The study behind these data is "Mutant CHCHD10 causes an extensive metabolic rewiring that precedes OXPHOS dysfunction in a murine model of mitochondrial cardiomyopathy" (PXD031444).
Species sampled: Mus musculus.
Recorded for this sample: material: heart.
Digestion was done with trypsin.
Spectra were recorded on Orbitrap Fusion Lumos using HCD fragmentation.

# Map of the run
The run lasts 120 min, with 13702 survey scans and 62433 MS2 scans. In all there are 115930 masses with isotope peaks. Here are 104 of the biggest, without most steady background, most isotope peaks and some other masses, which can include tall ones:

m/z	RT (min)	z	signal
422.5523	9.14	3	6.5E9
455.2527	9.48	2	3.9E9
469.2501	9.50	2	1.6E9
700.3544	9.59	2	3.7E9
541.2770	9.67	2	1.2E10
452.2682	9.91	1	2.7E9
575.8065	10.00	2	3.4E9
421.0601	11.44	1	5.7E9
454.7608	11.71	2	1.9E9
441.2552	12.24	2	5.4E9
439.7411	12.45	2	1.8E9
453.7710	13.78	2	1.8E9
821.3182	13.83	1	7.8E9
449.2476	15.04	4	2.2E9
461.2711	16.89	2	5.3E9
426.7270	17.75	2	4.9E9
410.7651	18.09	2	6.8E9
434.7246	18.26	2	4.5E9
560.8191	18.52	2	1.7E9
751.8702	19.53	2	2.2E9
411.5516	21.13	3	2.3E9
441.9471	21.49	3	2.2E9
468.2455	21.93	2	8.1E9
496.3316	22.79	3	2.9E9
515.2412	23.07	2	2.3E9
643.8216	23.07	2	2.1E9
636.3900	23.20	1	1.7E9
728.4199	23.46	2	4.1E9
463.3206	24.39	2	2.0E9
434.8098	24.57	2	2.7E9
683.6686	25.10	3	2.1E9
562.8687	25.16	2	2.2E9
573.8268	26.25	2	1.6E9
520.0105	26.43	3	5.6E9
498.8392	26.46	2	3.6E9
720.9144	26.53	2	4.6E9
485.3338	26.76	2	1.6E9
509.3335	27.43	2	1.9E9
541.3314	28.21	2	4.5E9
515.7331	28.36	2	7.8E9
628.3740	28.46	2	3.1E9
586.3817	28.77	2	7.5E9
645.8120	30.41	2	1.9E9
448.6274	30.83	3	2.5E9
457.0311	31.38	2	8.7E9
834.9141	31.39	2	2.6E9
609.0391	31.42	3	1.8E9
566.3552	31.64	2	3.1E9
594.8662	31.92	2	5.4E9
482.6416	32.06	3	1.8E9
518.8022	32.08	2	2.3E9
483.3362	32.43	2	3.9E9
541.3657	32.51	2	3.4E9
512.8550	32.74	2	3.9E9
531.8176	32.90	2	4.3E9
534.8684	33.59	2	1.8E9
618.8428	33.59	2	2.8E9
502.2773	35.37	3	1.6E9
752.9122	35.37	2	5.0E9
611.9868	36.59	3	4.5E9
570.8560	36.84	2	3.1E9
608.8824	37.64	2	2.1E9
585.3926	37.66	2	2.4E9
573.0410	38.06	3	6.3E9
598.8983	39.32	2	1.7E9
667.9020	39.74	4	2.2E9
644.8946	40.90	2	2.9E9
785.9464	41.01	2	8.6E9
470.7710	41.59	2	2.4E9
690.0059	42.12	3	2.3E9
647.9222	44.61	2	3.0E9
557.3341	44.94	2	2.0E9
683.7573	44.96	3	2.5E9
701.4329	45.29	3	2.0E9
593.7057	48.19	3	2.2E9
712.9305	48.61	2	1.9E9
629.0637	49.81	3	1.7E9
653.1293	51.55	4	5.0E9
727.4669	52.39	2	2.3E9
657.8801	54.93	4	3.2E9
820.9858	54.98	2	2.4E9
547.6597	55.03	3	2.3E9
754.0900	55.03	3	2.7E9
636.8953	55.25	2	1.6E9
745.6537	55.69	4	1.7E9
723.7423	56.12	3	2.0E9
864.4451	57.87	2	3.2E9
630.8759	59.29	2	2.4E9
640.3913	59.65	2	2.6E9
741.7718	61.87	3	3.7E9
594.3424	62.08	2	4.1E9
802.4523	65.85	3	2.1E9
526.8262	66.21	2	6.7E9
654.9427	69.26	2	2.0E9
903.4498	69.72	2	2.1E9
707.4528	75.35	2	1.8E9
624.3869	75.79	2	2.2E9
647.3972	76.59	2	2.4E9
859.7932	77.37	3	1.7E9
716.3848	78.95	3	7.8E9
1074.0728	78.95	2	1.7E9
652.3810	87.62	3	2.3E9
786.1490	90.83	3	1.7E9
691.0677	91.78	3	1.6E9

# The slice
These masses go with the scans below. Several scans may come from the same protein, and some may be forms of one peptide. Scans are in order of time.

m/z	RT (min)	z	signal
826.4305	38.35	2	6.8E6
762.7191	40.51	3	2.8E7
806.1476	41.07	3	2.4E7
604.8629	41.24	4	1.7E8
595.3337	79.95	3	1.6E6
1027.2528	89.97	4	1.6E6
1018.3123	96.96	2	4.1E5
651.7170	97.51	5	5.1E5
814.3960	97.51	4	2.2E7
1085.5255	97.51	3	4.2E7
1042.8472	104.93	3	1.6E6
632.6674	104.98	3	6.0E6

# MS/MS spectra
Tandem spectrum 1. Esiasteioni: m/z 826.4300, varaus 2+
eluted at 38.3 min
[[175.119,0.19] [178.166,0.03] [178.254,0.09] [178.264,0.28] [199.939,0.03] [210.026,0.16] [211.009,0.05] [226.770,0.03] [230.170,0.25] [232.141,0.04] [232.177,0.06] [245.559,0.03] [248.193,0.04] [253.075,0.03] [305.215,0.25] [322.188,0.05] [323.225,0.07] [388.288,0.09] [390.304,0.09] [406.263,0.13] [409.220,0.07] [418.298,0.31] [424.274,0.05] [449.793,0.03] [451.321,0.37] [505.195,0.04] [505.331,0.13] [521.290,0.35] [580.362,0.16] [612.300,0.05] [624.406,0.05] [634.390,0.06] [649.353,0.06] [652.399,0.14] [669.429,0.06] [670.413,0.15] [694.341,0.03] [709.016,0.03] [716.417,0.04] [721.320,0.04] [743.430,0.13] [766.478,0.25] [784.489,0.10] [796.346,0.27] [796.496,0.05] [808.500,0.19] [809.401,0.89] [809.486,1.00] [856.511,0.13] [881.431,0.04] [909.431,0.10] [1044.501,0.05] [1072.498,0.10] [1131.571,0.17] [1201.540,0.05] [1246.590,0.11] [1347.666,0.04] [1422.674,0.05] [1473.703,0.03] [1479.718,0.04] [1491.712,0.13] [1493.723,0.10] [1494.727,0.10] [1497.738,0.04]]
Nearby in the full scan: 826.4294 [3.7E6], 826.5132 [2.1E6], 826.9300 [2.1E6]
Leading candidate: [TMTpro]-TN[Deamidated]C[Carbamidomethyl]DLYEK[TMTpro]
Chance of being right: 99%
Source protein: Albumin (Alb, P07724)
Fragment ions: y1 = 451.321, b2 = 521.290, b4 = 796.346, whole tag = 305.215, y6 = 1131.571, y2 = 580.362, y3 = 743.430, y4 = 856.511, b1 = 406.263, y7 = 1246.590, b6 = 1072.498, b5 = 909.431, b7 = 1201.540, a6 = 1044.501

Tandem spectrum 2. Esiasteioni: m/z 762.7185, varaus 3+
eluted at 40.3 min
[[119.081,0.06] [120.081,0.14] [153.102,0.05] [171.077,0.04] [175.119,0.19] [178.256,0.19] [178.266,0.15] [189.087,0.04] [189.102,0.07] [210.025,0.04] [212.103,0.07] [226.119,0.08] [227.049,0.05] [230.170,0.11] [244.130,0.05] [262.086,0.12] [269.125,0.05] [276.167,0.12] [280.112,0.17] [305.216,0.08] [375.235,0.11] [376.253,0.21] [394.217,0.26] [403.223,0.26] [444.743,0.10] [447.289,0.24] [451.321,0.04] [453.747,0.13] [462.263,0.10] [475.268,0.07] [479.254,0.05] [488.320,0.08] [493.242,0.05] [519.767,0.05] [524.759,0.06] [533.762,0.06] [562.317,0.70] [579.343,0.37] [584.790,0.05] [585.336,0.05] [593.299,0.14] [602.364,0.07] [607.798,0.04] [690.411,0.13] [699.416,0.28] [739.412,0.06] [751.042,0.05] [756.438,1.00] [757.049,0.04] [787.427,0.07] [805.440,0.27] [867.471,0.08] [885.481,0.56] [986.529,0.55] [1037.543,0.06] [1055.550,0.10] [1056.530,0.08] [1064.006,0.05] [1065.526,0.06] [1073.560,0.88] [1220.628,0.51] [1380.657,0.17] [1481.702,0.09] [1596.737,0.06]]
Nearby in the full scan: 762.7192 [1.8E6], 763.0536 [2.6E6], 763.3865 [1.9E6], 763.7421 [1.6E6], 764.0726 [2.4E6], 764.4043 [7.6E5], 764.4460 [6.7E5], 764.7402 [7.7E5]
Leading candidate: AADK[TMTpro]DTC[Carbamidomethyl]FSTEGPNLVTR
Chance of being right: 99%
Source protein: Albumin (Alb, P07724)
Fragment ions: y7 = 756.438, y10 = 1073.560, y8 = 885.481, y9 = 986.529, y11 = 1220.628, y6 = 699.416, b5 = 805.440, b5-18^2 = 394.217, b5^2 = 403.223, y1 = 175.119, y12 = 1380.657, imm. F = 120.081, b6^2 = 453.747, b4 = 690.411, TC[Carbamidomethyl] internal = 262.086, y2 = 276.167, y3 = 375.235, y10-18 = 1055.550, b6-18^2 = 444.743, y13 = 1481.702, y8-18 = 867.471, y4 = 488.320, whole tag = 305.216, b5-18 = 787.427, PN internal = 212.103, y5 = 602.364, y7-17 = 739.412, b7^2 = 533.762, y14 = 1596.737, b7-18^2 = 524.759, y5-17 = 585.336, GPN internal = 269.125, ST internal = 189.087, ST-18 internal = 171.077, precursor-17^3 = 757.049

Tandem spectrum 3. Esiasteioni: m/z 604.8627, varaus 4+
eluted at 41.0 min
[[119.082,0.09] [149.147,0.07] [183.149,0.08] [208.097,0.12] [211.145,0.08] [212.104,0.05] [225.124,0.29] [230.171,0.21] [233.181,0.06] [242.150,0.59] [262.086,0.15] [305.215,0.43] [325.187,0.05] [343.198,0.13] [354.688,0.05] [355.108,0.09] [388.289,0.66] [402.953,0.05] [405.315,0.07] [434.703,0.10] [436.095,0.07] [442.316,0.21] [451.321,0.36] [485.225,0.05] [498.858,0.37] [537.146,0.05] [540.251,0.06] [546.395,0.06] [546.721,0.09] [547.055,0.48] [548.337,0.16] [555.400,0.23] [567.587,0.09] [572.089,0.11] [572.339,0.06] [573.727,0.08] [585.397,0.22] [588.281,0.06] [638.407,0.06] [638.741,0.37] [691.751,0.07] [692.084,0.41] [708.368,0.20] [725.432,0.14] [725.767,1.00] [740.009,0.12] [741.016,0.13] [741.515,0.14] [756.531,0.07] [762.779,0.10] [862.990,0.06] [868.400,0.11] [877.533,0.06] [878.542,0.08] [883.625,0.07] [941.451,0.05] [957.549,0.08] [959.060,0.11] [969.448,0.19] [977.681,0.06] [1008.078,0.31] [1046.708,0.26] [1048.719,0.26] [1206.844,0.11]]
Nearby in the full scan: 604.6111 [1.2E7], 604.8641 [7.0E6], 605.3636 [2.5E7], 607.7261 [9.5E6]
Leading candidate: LQTC[Carbamidomethyl]C[Carbamidomethyl]DK[TMTpro]PLLK[TMTpro]K[TMTpro]
Chance of being right: 99%
Source protein: Albumin (Alb, P07724)
Fragment ions: y10^3 = 725.767, b2 = 242.150, y6^3 = 547.055, whole tag = 305.215, y9^3 = 692.084, y8^3 = 638.741, y3^2 = 498.858, y1 = 451.321, b2-17 = 225.124, y4^2 = 555.400, y7^3 = 585.397, y2^2 = 442.316, C[Carbamidomethyl]DK[TMTpro] internal = 708.368, DK[TMTpro] internal = 548.337, TC[Carbamidomethyl] internal = 262.086, b3 = 343.198, C[Carbamidomethyl]C[Carbamidomethyl]DK[TMTpro] internal = 868.400, y5 = 1206.844, PL-28 internal = 183.149, PL internal = 211.145, y2 = 883.625, K[TMTpro]PLL internal = 756.531, C[Carbamidomethyl]C[Carbamidomethyl]D internal = 436.095, LK[TMTpro] internal = 546.395, b3-18 = 325.187, TC[Carbamidomethyl]C[Carbamidomethyl]D internal = 537.146, y5^3 = 402.953

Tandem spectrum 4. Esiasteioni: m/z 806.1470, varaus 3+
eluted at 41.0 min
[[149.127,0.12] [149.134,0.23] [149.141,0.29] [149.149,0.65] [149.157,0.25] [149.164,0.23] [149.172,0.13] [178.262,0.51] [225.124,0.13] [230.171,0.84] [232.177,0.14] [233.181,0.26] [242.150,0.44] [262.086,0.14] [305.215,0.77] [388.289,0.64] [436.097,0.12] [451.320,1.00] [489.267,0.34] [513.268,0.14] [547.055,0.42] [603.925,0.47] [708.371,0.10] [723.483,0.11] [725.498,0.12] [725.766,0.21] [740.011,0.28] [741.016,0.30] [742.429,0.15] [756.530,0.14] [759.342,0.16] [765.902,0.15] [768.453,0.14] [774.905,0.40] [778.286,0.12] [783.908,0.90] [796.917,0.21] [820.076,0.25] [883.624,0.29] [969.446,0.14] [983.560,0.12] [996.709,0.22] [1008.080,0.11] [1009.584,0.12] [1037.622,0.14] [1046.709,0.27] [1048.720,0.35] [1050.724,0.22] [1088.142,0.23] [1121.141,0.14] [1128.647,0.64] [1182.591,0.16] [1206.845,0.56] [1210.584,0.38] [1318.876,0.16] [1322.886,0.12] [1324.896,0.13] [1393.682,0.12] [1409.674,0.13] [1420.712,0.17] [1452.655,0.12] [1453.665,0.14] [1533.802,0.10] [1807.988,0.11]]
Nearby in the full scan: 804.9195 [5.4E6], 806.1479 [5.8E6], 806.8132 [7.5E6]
Same neutral mass as scan 3, at another charge and at about the same time. Shared peaks include scan 3's b2, y1, y2, y5 and y10^3.
Leading candidate: LQTC[Carbamidomethyl]C[Carbamidomethyl]DK[TMTpro]PLLK[TMTpro]K[TMTpro]
Chance of being right: 99%
Source protein: Albumin (Alb, P07724)
Fragment ions: y1 = 451.320, whole tag = 305.215, y5 = 1206.845, y5^2 = 603.925, b2 = 242.150, b7 = 1210.584, y2 = 883.624, y6^2 = 820.076, y10^2 = 1088.142, y3 = 996.709, y10^3 = 725.766, a7 = 1182.591, y9^2 = 1037.622, y11^3 = 768.453, K[TMTpro]PLL internal = 756.530, b2-17 = 225.124, b11^2 = 983.560, C[Carbamidomethyl]C[Carbamidomethyl]D internal = 436.097, b6 = 778.286, b10 = 1533.802, C[Carbamidomethyl]DK[TMTpro] internal = 708.371

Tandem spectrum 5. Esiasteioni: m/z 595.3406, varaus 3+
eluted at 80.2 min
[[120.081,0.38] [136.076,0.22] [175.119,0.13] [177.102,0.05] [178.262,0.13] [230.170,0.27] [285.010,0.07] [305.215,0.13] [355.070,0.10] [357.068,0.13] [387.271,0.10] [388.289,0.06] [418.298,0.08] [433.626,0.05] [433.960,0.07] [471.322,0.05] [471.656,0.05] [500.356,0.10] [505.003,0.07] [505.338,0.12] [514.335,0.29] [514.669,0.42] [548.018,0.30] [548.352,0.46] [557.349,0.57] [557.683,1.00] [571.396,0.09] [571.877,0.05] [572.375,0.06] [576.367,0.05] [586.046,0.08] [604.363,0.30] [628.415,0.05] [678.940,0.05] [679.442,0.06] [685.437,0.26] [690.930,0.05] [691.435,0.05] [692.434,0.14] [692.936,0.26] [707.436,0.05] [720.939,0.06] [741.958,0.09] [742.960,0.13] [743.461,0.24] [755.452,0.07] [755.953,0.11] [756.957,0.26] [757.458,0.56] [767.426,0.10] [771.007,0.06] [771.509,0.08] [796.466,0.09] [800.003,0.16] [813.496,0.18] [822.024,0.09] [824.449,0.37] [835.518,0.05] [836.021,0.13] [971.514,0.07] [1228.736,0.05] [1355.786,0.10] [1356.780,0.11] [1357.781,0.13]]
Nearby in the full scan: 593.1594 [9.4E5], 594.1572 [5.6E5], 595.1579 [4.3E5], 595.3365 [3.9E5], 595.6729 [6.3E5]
Leading candidate: [TMTpro]-LGEYGFQNAILVR
Chance of being right: 80%
Not ruled out: [TMTpro]-LGEYGFQNALIVR (20%)
Leucine and isoleucine cannot be told apart here.
Source protein: Albumin (Alb, P07724)
Fragment ions for the first candidate: imm. F = 120.081, b5 = 824.449, b3 = 604.363, y6 = 685.437, imm. Y = 136.076, y7 = 813.496, whole tag = 305.215, y1 = 175.119, y4 = 500.356, y3 = 387.271, b4 = 767.426, y5 = 571.396, y7-17 = 796.466, b1 = 418.298, b6 = 971.514, a3 = 576.367

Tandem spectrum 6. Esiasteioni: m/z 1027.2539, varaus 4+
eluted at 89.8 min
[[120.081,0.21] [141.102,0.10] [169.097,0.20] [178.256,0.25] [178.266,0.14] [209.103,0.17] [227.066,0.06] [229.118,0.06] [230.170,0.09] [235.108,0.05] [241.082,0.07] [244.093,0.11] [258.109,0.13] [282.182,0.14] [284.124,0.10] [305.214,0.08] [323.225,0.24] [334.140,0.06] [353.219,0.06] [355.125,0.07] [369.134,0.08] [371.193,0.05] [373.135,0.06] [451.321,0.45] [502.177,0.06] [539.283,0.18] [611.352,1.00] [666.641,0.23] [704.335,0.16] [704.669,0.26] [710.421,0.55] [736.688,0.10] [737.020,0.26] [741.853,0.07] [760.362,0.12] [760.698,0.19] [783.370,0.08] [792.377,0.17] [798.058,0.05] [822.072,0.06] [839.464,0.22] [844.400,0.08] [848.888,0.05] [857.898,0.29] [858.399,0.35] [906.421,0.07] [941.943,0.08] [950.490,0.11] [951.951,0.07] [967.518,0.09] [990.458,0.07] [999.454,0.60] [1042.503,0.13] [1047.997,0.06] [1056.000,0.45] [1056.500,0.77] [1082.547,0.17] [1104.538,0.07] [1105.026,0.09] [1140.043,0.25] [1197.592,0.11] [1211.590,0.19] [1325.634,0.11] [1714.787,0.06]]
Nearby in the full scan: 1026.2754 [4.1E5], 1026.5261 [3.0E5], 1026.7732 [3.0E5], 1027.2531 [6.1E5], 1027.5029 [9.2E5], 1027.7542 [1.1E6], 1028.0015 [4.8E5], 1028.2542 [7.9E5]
Leading candidate: [TMTpro]-AHC[Carbamidomethyl]LSEVEHDTMPADLPAIAADFVEDQEVC[Carbamidomethyl]K[TMTpro]
Chance of being right: 99%
Source protein: Albumin (Alb, P07724)
Fragment ions: y2 = 611.352, b16^2 isotope = 1056.500, b15^2 = 999.454, y3 = 710.421, b16^2 = 1056.000, y1 = 451.321, b12^2 isotope = 858.399, b12^2 = 857.898, b16^3 isotope = 704.669, b17^3 isotope = 737.020, b18^2 = 1140.043, b15^3 = 666.641, y4 = 839.464, imm. F = 120.081, PA internal = 169.097, y7 = 1211.590, b18^3 isotope = 760.698, PAIAAD internal = 539.283, b11^2 = 792.377, y6 = 1082.547, b16^3 = 704.335, LPA internal = 282.182, QE internal = 258.109, b18^3 = 760.362, y5-17 = 950.490, DQ internal = 244.093, b17^3 = 736.688, PAD internal = 284.124, PA-28 internal = 141.102, y5 = 967.518, whole tag = 305.214, b11-18^2 = 783.370, b14^2 = 941.943, b10^2 = 741.853, b15-18^2 = 990.458, EDQ-18 internal = 355.125, b13^2 = 906.421, b12 = 1714.787, EDQ internal = 373.135, ADF internal = 334.140, EDQE internal = 502.177, PAIA internal = 353.219, EV internal = 229.118, IAAD internal = 371.193, b19^3 = 798.058, b12-18^2 = 848.888

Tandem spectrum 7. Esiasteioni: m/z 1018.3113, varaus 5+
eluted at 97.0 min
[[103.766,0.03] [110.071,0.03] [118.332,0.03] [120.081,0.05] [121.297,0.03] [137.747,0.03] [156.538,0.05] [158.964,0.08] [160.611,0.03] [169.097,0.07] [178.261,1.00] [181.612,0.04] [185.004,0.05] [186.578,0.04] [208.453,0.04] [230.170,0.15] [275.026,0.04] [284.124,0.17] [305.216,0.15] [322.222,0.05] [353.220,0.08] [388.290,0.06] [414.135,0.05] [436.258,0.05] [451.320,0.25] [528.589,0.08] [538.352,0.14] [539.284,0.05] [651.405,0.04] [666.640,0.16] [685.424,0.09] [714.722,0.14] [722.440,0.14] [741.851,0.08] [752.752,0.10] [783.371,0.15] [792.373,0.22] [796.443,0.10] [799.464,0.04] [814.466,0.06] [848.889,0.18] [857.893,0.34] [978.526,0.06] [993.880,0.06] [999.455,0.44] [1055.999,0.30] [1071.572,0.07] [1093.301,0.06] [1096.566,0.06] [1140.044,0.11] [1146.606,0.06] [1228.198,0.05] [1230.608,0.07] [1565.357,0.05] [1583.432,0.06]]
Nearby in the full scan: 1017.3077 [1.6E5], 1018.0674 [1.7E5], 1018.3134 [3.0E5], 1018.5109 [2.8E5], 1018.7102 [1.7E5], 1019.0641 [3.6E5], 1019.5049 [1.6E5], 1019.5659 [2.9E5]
Leading candidate: [TMTpro]-AHC[Carbamidomethyl]LSEVEHDTMPADLPAIAADFVEDQEVC[Carbamidomethyl]K[TMTpro]NYAEAK[TMTpro] isolated at M+1
Chance of being right: 90%
Source protein: Albumin (Alb, P07724)
Fragment ions: b15^2 = 999.455, b12^2 = 857.893, b16^2 = 1055.999, y1 = 451.320, b11^2 = 792.373, b12-18^2 = 848.889, PAD internal = 284.124, b15^3 = 666.640, b11-18^2 = 783.371, whole tag = 305.216, y4 = 722.440, b18^2 = 1140.044, y8^2 = 796.443, b11^3 = 528.589, b10^2 = 741.851, PAIA internal = 353.220, PA internal = 169.097, b8 = 1230.608, y13^2 = 1096.566, PAIAAD internal = 539.284, imm. F = 120.081, y3 = 651.405, imm. H = 110.071

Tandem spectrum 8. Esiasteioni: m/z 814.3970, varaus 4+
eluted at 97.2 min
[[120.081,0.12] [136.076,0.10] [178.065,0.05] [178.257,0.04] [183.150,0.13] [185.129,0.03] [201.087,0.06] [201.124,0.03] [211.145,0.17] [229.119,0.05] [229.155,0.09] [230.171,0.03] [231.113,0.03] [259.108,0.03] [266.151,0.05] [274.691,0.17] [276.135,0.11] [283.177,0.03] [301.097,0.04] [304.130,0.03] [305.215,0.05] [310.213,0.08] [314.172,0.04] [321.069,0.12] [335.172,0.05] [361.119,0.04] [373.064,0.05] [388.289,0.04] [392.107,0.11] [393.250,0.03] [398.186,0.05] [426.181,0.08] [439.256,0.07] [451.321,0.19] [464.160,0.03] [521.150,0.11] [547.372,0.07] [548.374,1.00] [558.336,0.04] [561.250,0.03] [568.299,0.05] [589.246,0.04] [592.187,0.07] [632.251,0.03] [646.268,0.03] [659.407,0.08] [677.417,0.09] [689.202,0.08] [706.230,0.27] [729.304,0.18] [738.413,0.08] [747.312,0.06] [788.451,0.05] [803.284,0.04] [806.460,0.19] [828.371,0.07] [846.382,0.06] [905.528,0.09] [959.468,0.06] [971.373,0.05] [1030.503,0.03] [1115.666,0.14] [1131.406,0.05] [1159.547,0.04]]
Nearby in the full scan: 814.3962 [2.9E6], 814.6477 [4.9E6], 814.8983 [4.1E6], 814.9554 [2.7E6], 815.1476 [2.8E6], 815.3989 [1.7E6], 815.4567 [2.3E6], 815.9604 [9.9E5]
Leading candidate: C[Carbamidomethyl]C[Carbamidomethyl]AEANPPAC[Carbamidomethyl]YGTVLAEFQPLVEEPK[TMTpro]
Chance of being right: 99%
Source protein: Albumin (Alb, P07724)
Fragment ions: y2 = 548.374, b6 = 706.230, y4 = 806.460, y1 = 451.321, y2^2 = 274.691, PL internal = 211.145, y7 = 1115.666, PL-28 internal = 183.150, imm. F = 120.081, b2 = 321.069, b3 = 392.107, b4 = 521.150, FQ internal = 276.135, imm. Y = 136.076, y5 = 905.528, y3 = 677.417, y3-18 = 659.407, PPAC[Carbamidomethyl] internal = 426.181, PLV internal = 310.213, b6-17 = 689.202, b5 = 592.187, PLVE internal = 439.256, AE internal = 201.087, PLVEE internal = 568.299, y4-18 = 788.451, PPA internal = 266.151, whole tag = 305.215, VE internal = 229.119, b9 = 971.373, b10 = 1131.406, y7^2 = 558.336, LAE internal = 314.172, b7 = 803.284, PPAC[Carbamidomethyl]Y internal = 589.246, C[Carbamidomethyl]AE internal = 361.119, LA internal = 185.129, TV internal = 201.124, PPAC[Carbamidomethyl]YG internal = 646.268

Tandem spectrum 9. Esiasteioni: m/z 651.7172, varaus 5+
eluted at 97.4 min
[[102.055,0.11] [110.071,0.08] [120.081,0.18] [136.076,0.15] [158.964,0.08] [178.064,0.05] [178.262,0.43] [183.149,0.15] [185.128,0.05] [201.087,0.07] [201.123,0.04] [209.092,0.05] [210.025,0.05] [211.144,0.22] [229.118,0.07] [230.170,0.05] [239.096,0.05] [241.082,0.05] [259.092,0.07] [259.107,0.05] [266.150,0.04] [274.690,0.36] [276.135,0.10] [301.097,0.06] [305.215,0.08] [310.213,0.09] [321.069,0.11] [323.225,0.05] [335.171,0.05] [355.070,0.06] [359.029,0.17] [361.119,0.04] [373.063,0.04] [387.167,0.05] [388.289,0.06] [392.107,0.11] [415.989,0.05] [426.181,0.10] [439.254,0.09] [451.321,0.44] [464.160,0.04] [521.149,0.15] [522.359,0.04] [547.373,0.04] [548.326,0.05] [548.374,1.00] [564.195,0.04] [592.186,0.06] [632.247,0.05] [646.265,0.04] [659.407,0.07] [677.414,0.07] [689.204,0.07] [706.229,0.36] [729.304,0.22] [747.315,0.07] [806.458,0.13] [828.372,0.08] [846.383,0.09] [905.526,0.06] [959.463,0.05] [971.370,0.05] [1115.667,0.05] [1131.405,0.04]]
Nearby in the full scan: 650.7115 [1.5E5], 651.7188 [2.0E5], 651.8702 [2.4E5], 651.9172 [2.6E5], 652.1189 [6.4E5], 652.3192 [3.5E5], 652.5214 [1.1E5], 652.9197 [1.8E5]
Same neutral mass as scan 8, at another charge and at about the same time. Recurring here: that scan's b10, y1, y2, y2^2, y3, y4, y5 and y7.
Leading candidate: C[Carbamidomethyl]C[Carbamidomethyl]AEANPPAC[Carbamidomethyl]YGTVLAEFQPLVEEPK[TMTpro]
Chance of being right: 99%
Source protein: Albumin (Alb, P07724)
Fragment ions: y2 = 548.374, y1 = 451.321, y2^2 = 274.690, b6 = 706.229, PL internal = 211.144, imm. F = 120.081, b4 = 521.149, imm. Y = 136.076, PL-28 internal = 183.149, y4 = 806.458, imm. E = 102.055, b2 = 321.069, b3 = 392.107, PPAC[Carbamidomethyl] internal = 426.181, FQ internal = 276.135, PLV internal = 310.213, PLVE internal = 439.254, whole tag = 305.215, VE internal = 229.118, b6-17 = 689.204, y3 = 677.414, y3-18 = 659.407, AE internal = 201.087, EE internal = 259.092, y5 = 905.526, b5 = 592.186, LA internal = 185.128, y7 = 1115.667, b9 = 971.370, EE-18 internal = 241.082, PPA internal = 266.150, PPAC[Carbamidomethyl]YG internal = 646.265, TV internal = 201.123, C[Carbamidomethyl]AE internal = 361.119, b10 = 1131.405, a5 = 564.195

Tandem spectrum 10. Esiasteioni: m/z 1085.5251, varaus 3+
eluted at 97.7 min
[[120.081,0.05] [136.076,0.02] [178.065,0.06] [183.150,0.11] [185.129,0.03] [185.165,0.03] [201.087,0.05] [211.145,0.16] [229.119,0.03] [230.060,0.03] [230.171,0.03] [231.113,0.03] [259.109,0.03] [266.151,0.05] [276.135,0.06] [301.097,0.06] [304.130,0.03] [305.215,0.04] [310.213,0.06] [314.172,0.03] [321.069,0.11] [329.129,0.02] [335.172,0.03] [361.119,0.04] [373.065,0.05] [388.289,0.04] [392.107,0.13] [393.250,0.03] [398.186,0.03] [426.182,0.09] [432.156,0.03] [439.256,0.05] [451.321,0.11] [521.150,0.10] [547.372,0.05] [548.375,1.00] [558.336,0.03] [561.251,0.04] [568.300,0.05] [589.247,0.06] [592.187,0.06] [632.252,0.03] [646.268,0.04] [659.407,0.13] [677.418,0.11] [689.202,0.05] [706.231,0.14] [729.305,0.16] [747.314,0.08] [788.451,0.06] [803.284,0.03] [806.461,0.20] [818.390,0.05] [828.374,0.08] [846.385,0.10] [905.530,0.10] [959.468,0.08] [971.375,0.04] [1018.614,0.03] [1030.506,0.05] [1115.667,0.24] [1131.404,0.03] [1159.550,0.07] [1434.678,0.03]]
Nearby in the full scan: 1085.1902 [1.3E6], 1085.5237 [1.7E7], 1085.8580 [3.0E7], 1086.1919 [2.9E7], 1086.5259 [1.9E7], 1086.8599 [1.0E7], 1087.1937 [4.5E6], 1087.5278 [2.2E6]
Same neutral mass as scan 9, at another charge and at about the same time. The peaks in common include that scan's b9, b10, y1, y2, y3, y4, y5 and y7.
Leading candidate: C[Carbamidomethyl]C[Carbamidomethyl]AEANPPAC[Carbamidomethyl]YGTVLAEFQPLVEEPK[TMTpro]
Chance of being right: 99%
Source protein: Albumin (Alb, P07724)
Fragment ions: y2 = 548.375, y7 = 1115.667, y4 = 806.461, PL internal = 211.145, b6 = 706.231, y3-18 = 659.407, b3 = 392.107, PL-28 internal = 183.150, y3 = 677.418, y1 = 451.321, b2 = 321.069, y5 = 905.530, b4 = 521.150, PPAC[Carbamidomethyl] internal = 426.182, b5 = 592.187, y4-18 = 788.451, PLV internal = 310.213, PPAC[Carbamidomethyl]Y internal = 589.247, FQ internal = 276.135, imm. F = 120.081, PLVE internal = 439.256, b6-17 = 689.202, PPA internal = 266.151, PLVEE internal = 568.300, AE internal = 201.087, C[Carbamidomethyl]AE internal = 361.119, PPAC[Carbamidomethyl]YG internal = 646.268, whole tag = 305.215, b9 = 971.375, LA internal = 185.129, b10 = 1131.404, LAE internal = 314.172, VE internal = 229.119, C[Carbamidomethyl]AEA internal = 432.156, y7^2 = 558.336, b7 = 803.284, y6 = 1018.614, imm. Y = 136.076, PAC[Carbamidomethyl] internal = 329.129

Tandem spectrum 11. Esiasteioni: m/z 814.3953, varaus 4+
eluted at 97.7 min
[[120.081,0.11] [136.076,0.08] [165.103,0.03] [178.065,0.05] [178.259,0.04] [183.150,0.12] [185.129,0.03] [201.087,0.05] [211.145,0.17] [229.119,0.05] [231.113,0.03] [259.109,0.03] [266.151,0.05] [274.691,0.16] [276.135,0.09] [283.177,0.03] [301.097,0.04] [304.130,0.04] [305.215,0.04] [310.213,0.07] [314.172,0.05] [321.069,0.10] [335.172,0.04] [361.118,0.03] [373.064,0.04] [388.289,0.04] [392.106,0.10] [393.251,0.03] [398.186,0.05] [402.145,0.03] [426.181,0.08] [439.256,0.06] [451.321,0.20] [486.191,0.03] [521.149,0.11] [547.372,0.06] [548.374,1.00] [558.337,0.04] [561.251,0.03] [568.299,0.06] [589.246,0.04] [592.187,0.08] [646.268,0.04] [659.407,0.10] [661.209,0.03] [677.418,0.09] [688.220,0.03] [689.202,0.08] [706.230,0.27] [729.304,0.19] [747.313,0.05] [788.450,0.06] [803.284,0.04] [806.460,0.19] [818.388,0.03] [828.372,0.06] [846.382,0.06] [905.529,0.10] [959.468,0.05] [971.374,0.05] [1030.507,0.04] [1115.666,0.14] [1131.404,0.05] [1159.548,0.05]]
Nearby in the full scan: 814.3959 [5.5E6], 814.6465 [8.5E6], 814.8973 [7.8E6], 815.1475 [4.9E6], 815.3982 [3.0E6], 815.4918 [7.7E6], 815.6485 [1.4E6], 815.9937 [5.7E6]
The same neutral mass as scan 10, at another charge and at about the same time. The peaks in common include that scan's b10, y1, y2, y3, y4, y5, y7 and y7^2.
Leading candidate: C[Carbamidomethyl]C[Carbamidomethyl]AEANPPAC[Carbamidomethyl]YGTVLAEFQPLVEEPK[TMTpro]
Chance of being right: 99%
Source protein: Albumin (Alb, P07724)
Fragment ions: y2 = 548.374, b6 = 706.230, y1 = 451.321, y4 = 806.460, PL internal = 211.145, y2^2 = 274.691, y7 = 1115.666, PL-28 internal = 183.150, imm. F = 120.081, b4 = 521.149, b3 = 392.106, y5 = 905.529, b2 = 321.069, y3-18 = 659.407, FQ internal = 276.135, y3 = 677.418, imm. Y = 136.076, PPAC[Carbamidomethyl] internal = 426.181, b6-17 = 689.202, b5 = 592.187, PLV internal = 310.213, PLVE internal = 439.256, PLVEE internal = 568.299, y4-18 = 788.450, AE internal = 201.087, VE internal = 229.119, b10 = 1131.404, LAE internal = 314.172, PPA internal = 266.151, b9 = 971.374, y7^2 = 558.337, PPAC[Carbamidomethyl]YG internal = 646.268, b7 = 803.284, PPAC[Carbamidomethyl]Y internal = 589.246, whole tag = 305.215, LA internal = 185.129, C[Carbamidomethyl]AE internal = 361.118, b6-18 = 688.220

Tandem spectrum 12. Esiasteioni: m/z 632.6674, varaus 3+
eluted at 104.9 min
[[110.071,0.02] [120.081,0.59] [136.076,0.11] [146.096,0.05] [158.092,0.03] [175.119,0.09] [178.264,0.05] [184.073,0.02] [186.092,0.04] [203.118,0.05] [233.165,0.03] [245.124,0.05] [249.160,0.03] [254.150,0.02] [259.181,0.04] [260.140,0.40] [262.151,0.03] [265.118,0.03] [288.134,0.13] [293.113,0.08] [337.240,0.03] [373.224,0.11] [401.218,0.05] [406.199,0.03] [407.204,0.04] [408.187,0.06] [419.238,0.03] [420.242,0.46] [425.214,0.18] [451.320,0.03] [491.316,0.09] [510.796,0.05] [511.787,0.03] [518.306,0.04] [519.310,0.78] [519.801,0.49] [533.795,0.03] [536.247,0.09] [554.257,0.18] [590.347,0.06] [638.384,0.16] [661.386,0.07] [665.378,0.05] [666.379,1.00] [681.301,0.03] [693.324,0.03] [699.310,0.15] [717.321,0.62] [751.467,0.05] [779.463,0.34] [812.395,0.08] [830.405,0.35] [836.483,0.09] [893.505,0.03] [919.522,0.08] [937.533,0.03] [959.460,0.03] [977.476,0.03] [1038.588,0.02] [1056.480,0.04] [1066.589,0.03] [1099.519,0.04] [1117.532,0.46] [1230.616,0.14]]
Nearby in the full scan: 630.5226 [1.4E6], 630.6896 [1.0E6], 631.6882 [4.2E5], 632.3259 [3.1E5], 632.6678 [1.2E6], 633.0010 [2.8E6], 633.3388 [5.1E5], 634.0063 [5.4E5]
Leading candidate: [TMTpro]-DVFLGT[Dehydrated]FLYEYSR
Chance of being right: 80%
Source protein: Albumin (Alb, P07724), if the peptide is right
Fragment ions: b3 = 666.379, b2 = 519.310, y5 = 717.321, imm. F = 120.081, b1 = 420.242, y9 = 1117.532, y6 = 830.405, b4 = 779.463, y3 = 425.214, y4 = 554.257, a3 = 638.384, y5-18 = 699.310, y10 = 1230.616, GT[Dehydrated]F internal = 288.134, imm. Y = 136.076, a2 = 491.316, y4-18 = 536.247, y1 = 175.119, b5 = 836.483, y6-18 = 812.395, YE internal = 293.113, b6 = 919.522, y3-17 = 408.187, y2-17 = 245.124, a4 = 751.467, FLGT[Dehydrated] internal = 401.218, y9-18 = 1099.519, y3-18 = 407.204, y2 = 262.151, y7-18 = 959.460, y7 = 977.476, YE-28 internal = 265.118, b7 = 1066.589, LYE internal = 406.199, y1-17 = 158.092, a7 = 1038.588, LGT[Dehydrated] internal = 254.150

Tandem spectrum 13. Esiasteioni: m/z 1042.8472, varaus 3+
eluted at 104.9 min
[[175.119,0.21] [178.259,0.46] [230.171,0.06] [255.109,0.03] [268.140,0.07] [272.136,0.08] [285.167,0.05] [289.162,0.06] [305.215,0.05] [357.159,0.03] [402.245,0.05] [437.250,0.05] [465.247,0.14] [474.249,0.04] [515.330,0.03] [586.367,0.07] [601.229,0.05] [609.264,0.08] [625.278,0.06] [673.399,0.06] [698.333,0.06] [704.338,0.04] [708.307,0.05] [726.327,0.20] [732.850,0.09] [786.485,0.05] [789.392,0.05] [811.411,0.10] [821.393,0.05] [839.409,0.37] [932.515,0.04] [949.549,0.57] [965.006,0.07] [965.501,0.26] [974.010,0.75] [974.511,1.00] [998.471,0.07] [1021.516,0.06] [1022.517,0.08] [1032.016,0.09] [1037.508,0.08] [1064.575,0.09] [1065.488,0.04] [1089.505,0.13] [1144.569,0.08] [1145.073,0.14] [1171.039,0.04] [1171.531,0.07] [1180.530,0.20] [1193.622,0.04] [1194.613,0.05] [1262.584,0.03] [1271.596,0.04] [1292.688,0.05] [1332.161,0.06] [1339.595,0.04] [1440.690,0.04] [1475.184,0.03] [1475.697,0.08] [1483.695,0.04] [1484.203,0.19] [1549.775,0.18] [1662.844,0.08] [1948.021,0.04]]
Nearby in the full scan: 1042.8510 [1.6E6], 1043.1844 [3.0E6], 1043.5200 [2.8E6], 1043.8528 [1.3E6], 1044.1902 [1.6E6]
Leading candidate: [TMTpro]-C[Carbamidomethyl]C[Carbamidomethyl]TLPEDQRLPC[Carbamidomethyl]VEDYLSAILNR
Chance of being right: 99%
Source protein: Albumin (Alb, P07724)
Fragment ions: y16^2 isotope = 974.511, y16^2 = 974.010, y8 = 949.549, b4 = 839.409, y16-17^2 = 965.501, y1 = 175.119, b3 = 726.327, b7 = 1180.530, y13 = 1549.775, y19^2 isotope = 1145.073, b1 = 465.247, b15^2 = 1089.505, a4 = 811.411, b9^2 = 732.850, y9 = 1064.575, y17-18^2 = 1022.517, y2-17 = 272.136, y19^2 = 1144.569, y14 = 1662.844, y16-18^2 = 965.006, y5 = 586.367, b16^2 isotope = 1171.531, b2 = 625.278, y6 = 673.399, a3 = 698.333, y2 = 289.162, b4-18 = 821.393, y3 = 402.245, y7 = 786.485, b3-18 = 708.307, whole tag = 305.215, PC[Carbamidomethyl]VED internal = 601.229, QR internal = 285.167, a1 = 437.250, y11 = 1292.688, b10^2 = 789.392, b16^2 = 1171.039, y10 = 1193.622, y8-17 = 932.515, y4 = 515.330, b18-17^2 = 1262.584, PC[Carbamidomethyl]V internal = 357.159

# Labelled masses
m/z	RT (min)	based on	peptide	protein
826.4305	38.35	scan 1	[TMTpro]-TN[Deamidated]C[Carbamidomethyl]DLYEK[TMTpro]	Alb
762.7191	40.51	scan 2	AADK[TMTpro]DTC[Carbamidomethyl]FSTEGPNLVTR	Alb
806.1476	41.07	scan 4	LQTC[Carbamidomethyl]C[Carbamidomethyl]DK[TMTpro]PLLK[TMTpro]K[TMTpro]	Alb
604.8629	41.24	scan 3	LQTC[Carbamidomethyl]C[Carbamidomethyl]DK[TMTpro]PLLK[TMTpro]K[TMTpro]	Alb
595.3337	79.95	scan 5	[TMTpro]-LGEYGFQNAILVR (I or L uncertain)	Alb
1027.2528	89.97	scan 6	[TMTpro]-AHC[Carbamidomethyl]LSEVEHDTMPADLPAIAADFVEDQEVC[Carbamidomethyl]K[TMTpro]	Alb
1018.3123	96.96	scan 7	[TMTpro]-AHC[Carbamidomethyl]LSEVEHDTMPADLPAIAADFVEDQEVC[Carbamidomethyl]K[TMTpro]NYAEAK[TMTpro] isolated at M+1	Alb
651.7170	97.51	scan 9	C[Carbamidomethyl]C[Carbamidomethyl]AEANPPAC[Carbamidomethyl]YGTVLAEFQPLVEEPK[TMTpro]	Alb
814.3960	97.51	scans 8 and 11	C[Carbamidomethyl]C[Carbamidomethyl]AEANPPAC[Carbamidomethyl]YGTVLAEFQPLVEEPK[TMTpro]	Alb
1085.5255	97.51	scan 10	C[Carbamidomethyl]C[Carbamidomethyl]AEANPPAC[Carbamidomethyl]YGTVLAEFQPLVEEPK[TMTpro]	Alb
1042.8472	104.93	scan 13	[TMTpro]-C[Carbamidomethyl]C[Carbamidomethyl]TLPEDQRLPC[Carbamidomethyl]VEDYLSAILNR	Alb
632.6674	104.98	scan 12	[TMTpro]-DVFLGT[Dehydrated]FLYEYSR (uncertain)	Alb, if the peptide is right

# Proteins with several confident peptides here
- Scans 1, 2, 3, 4, 5, 6, 7, 8, 9, 10, 11 and 13: 8 peptides of Albumin (Alb, P07724). These scans cover residues 299-347, 384-409, 414-434, 461-483 and 585-602 of its 608 residues. Scan 12 may belong here too.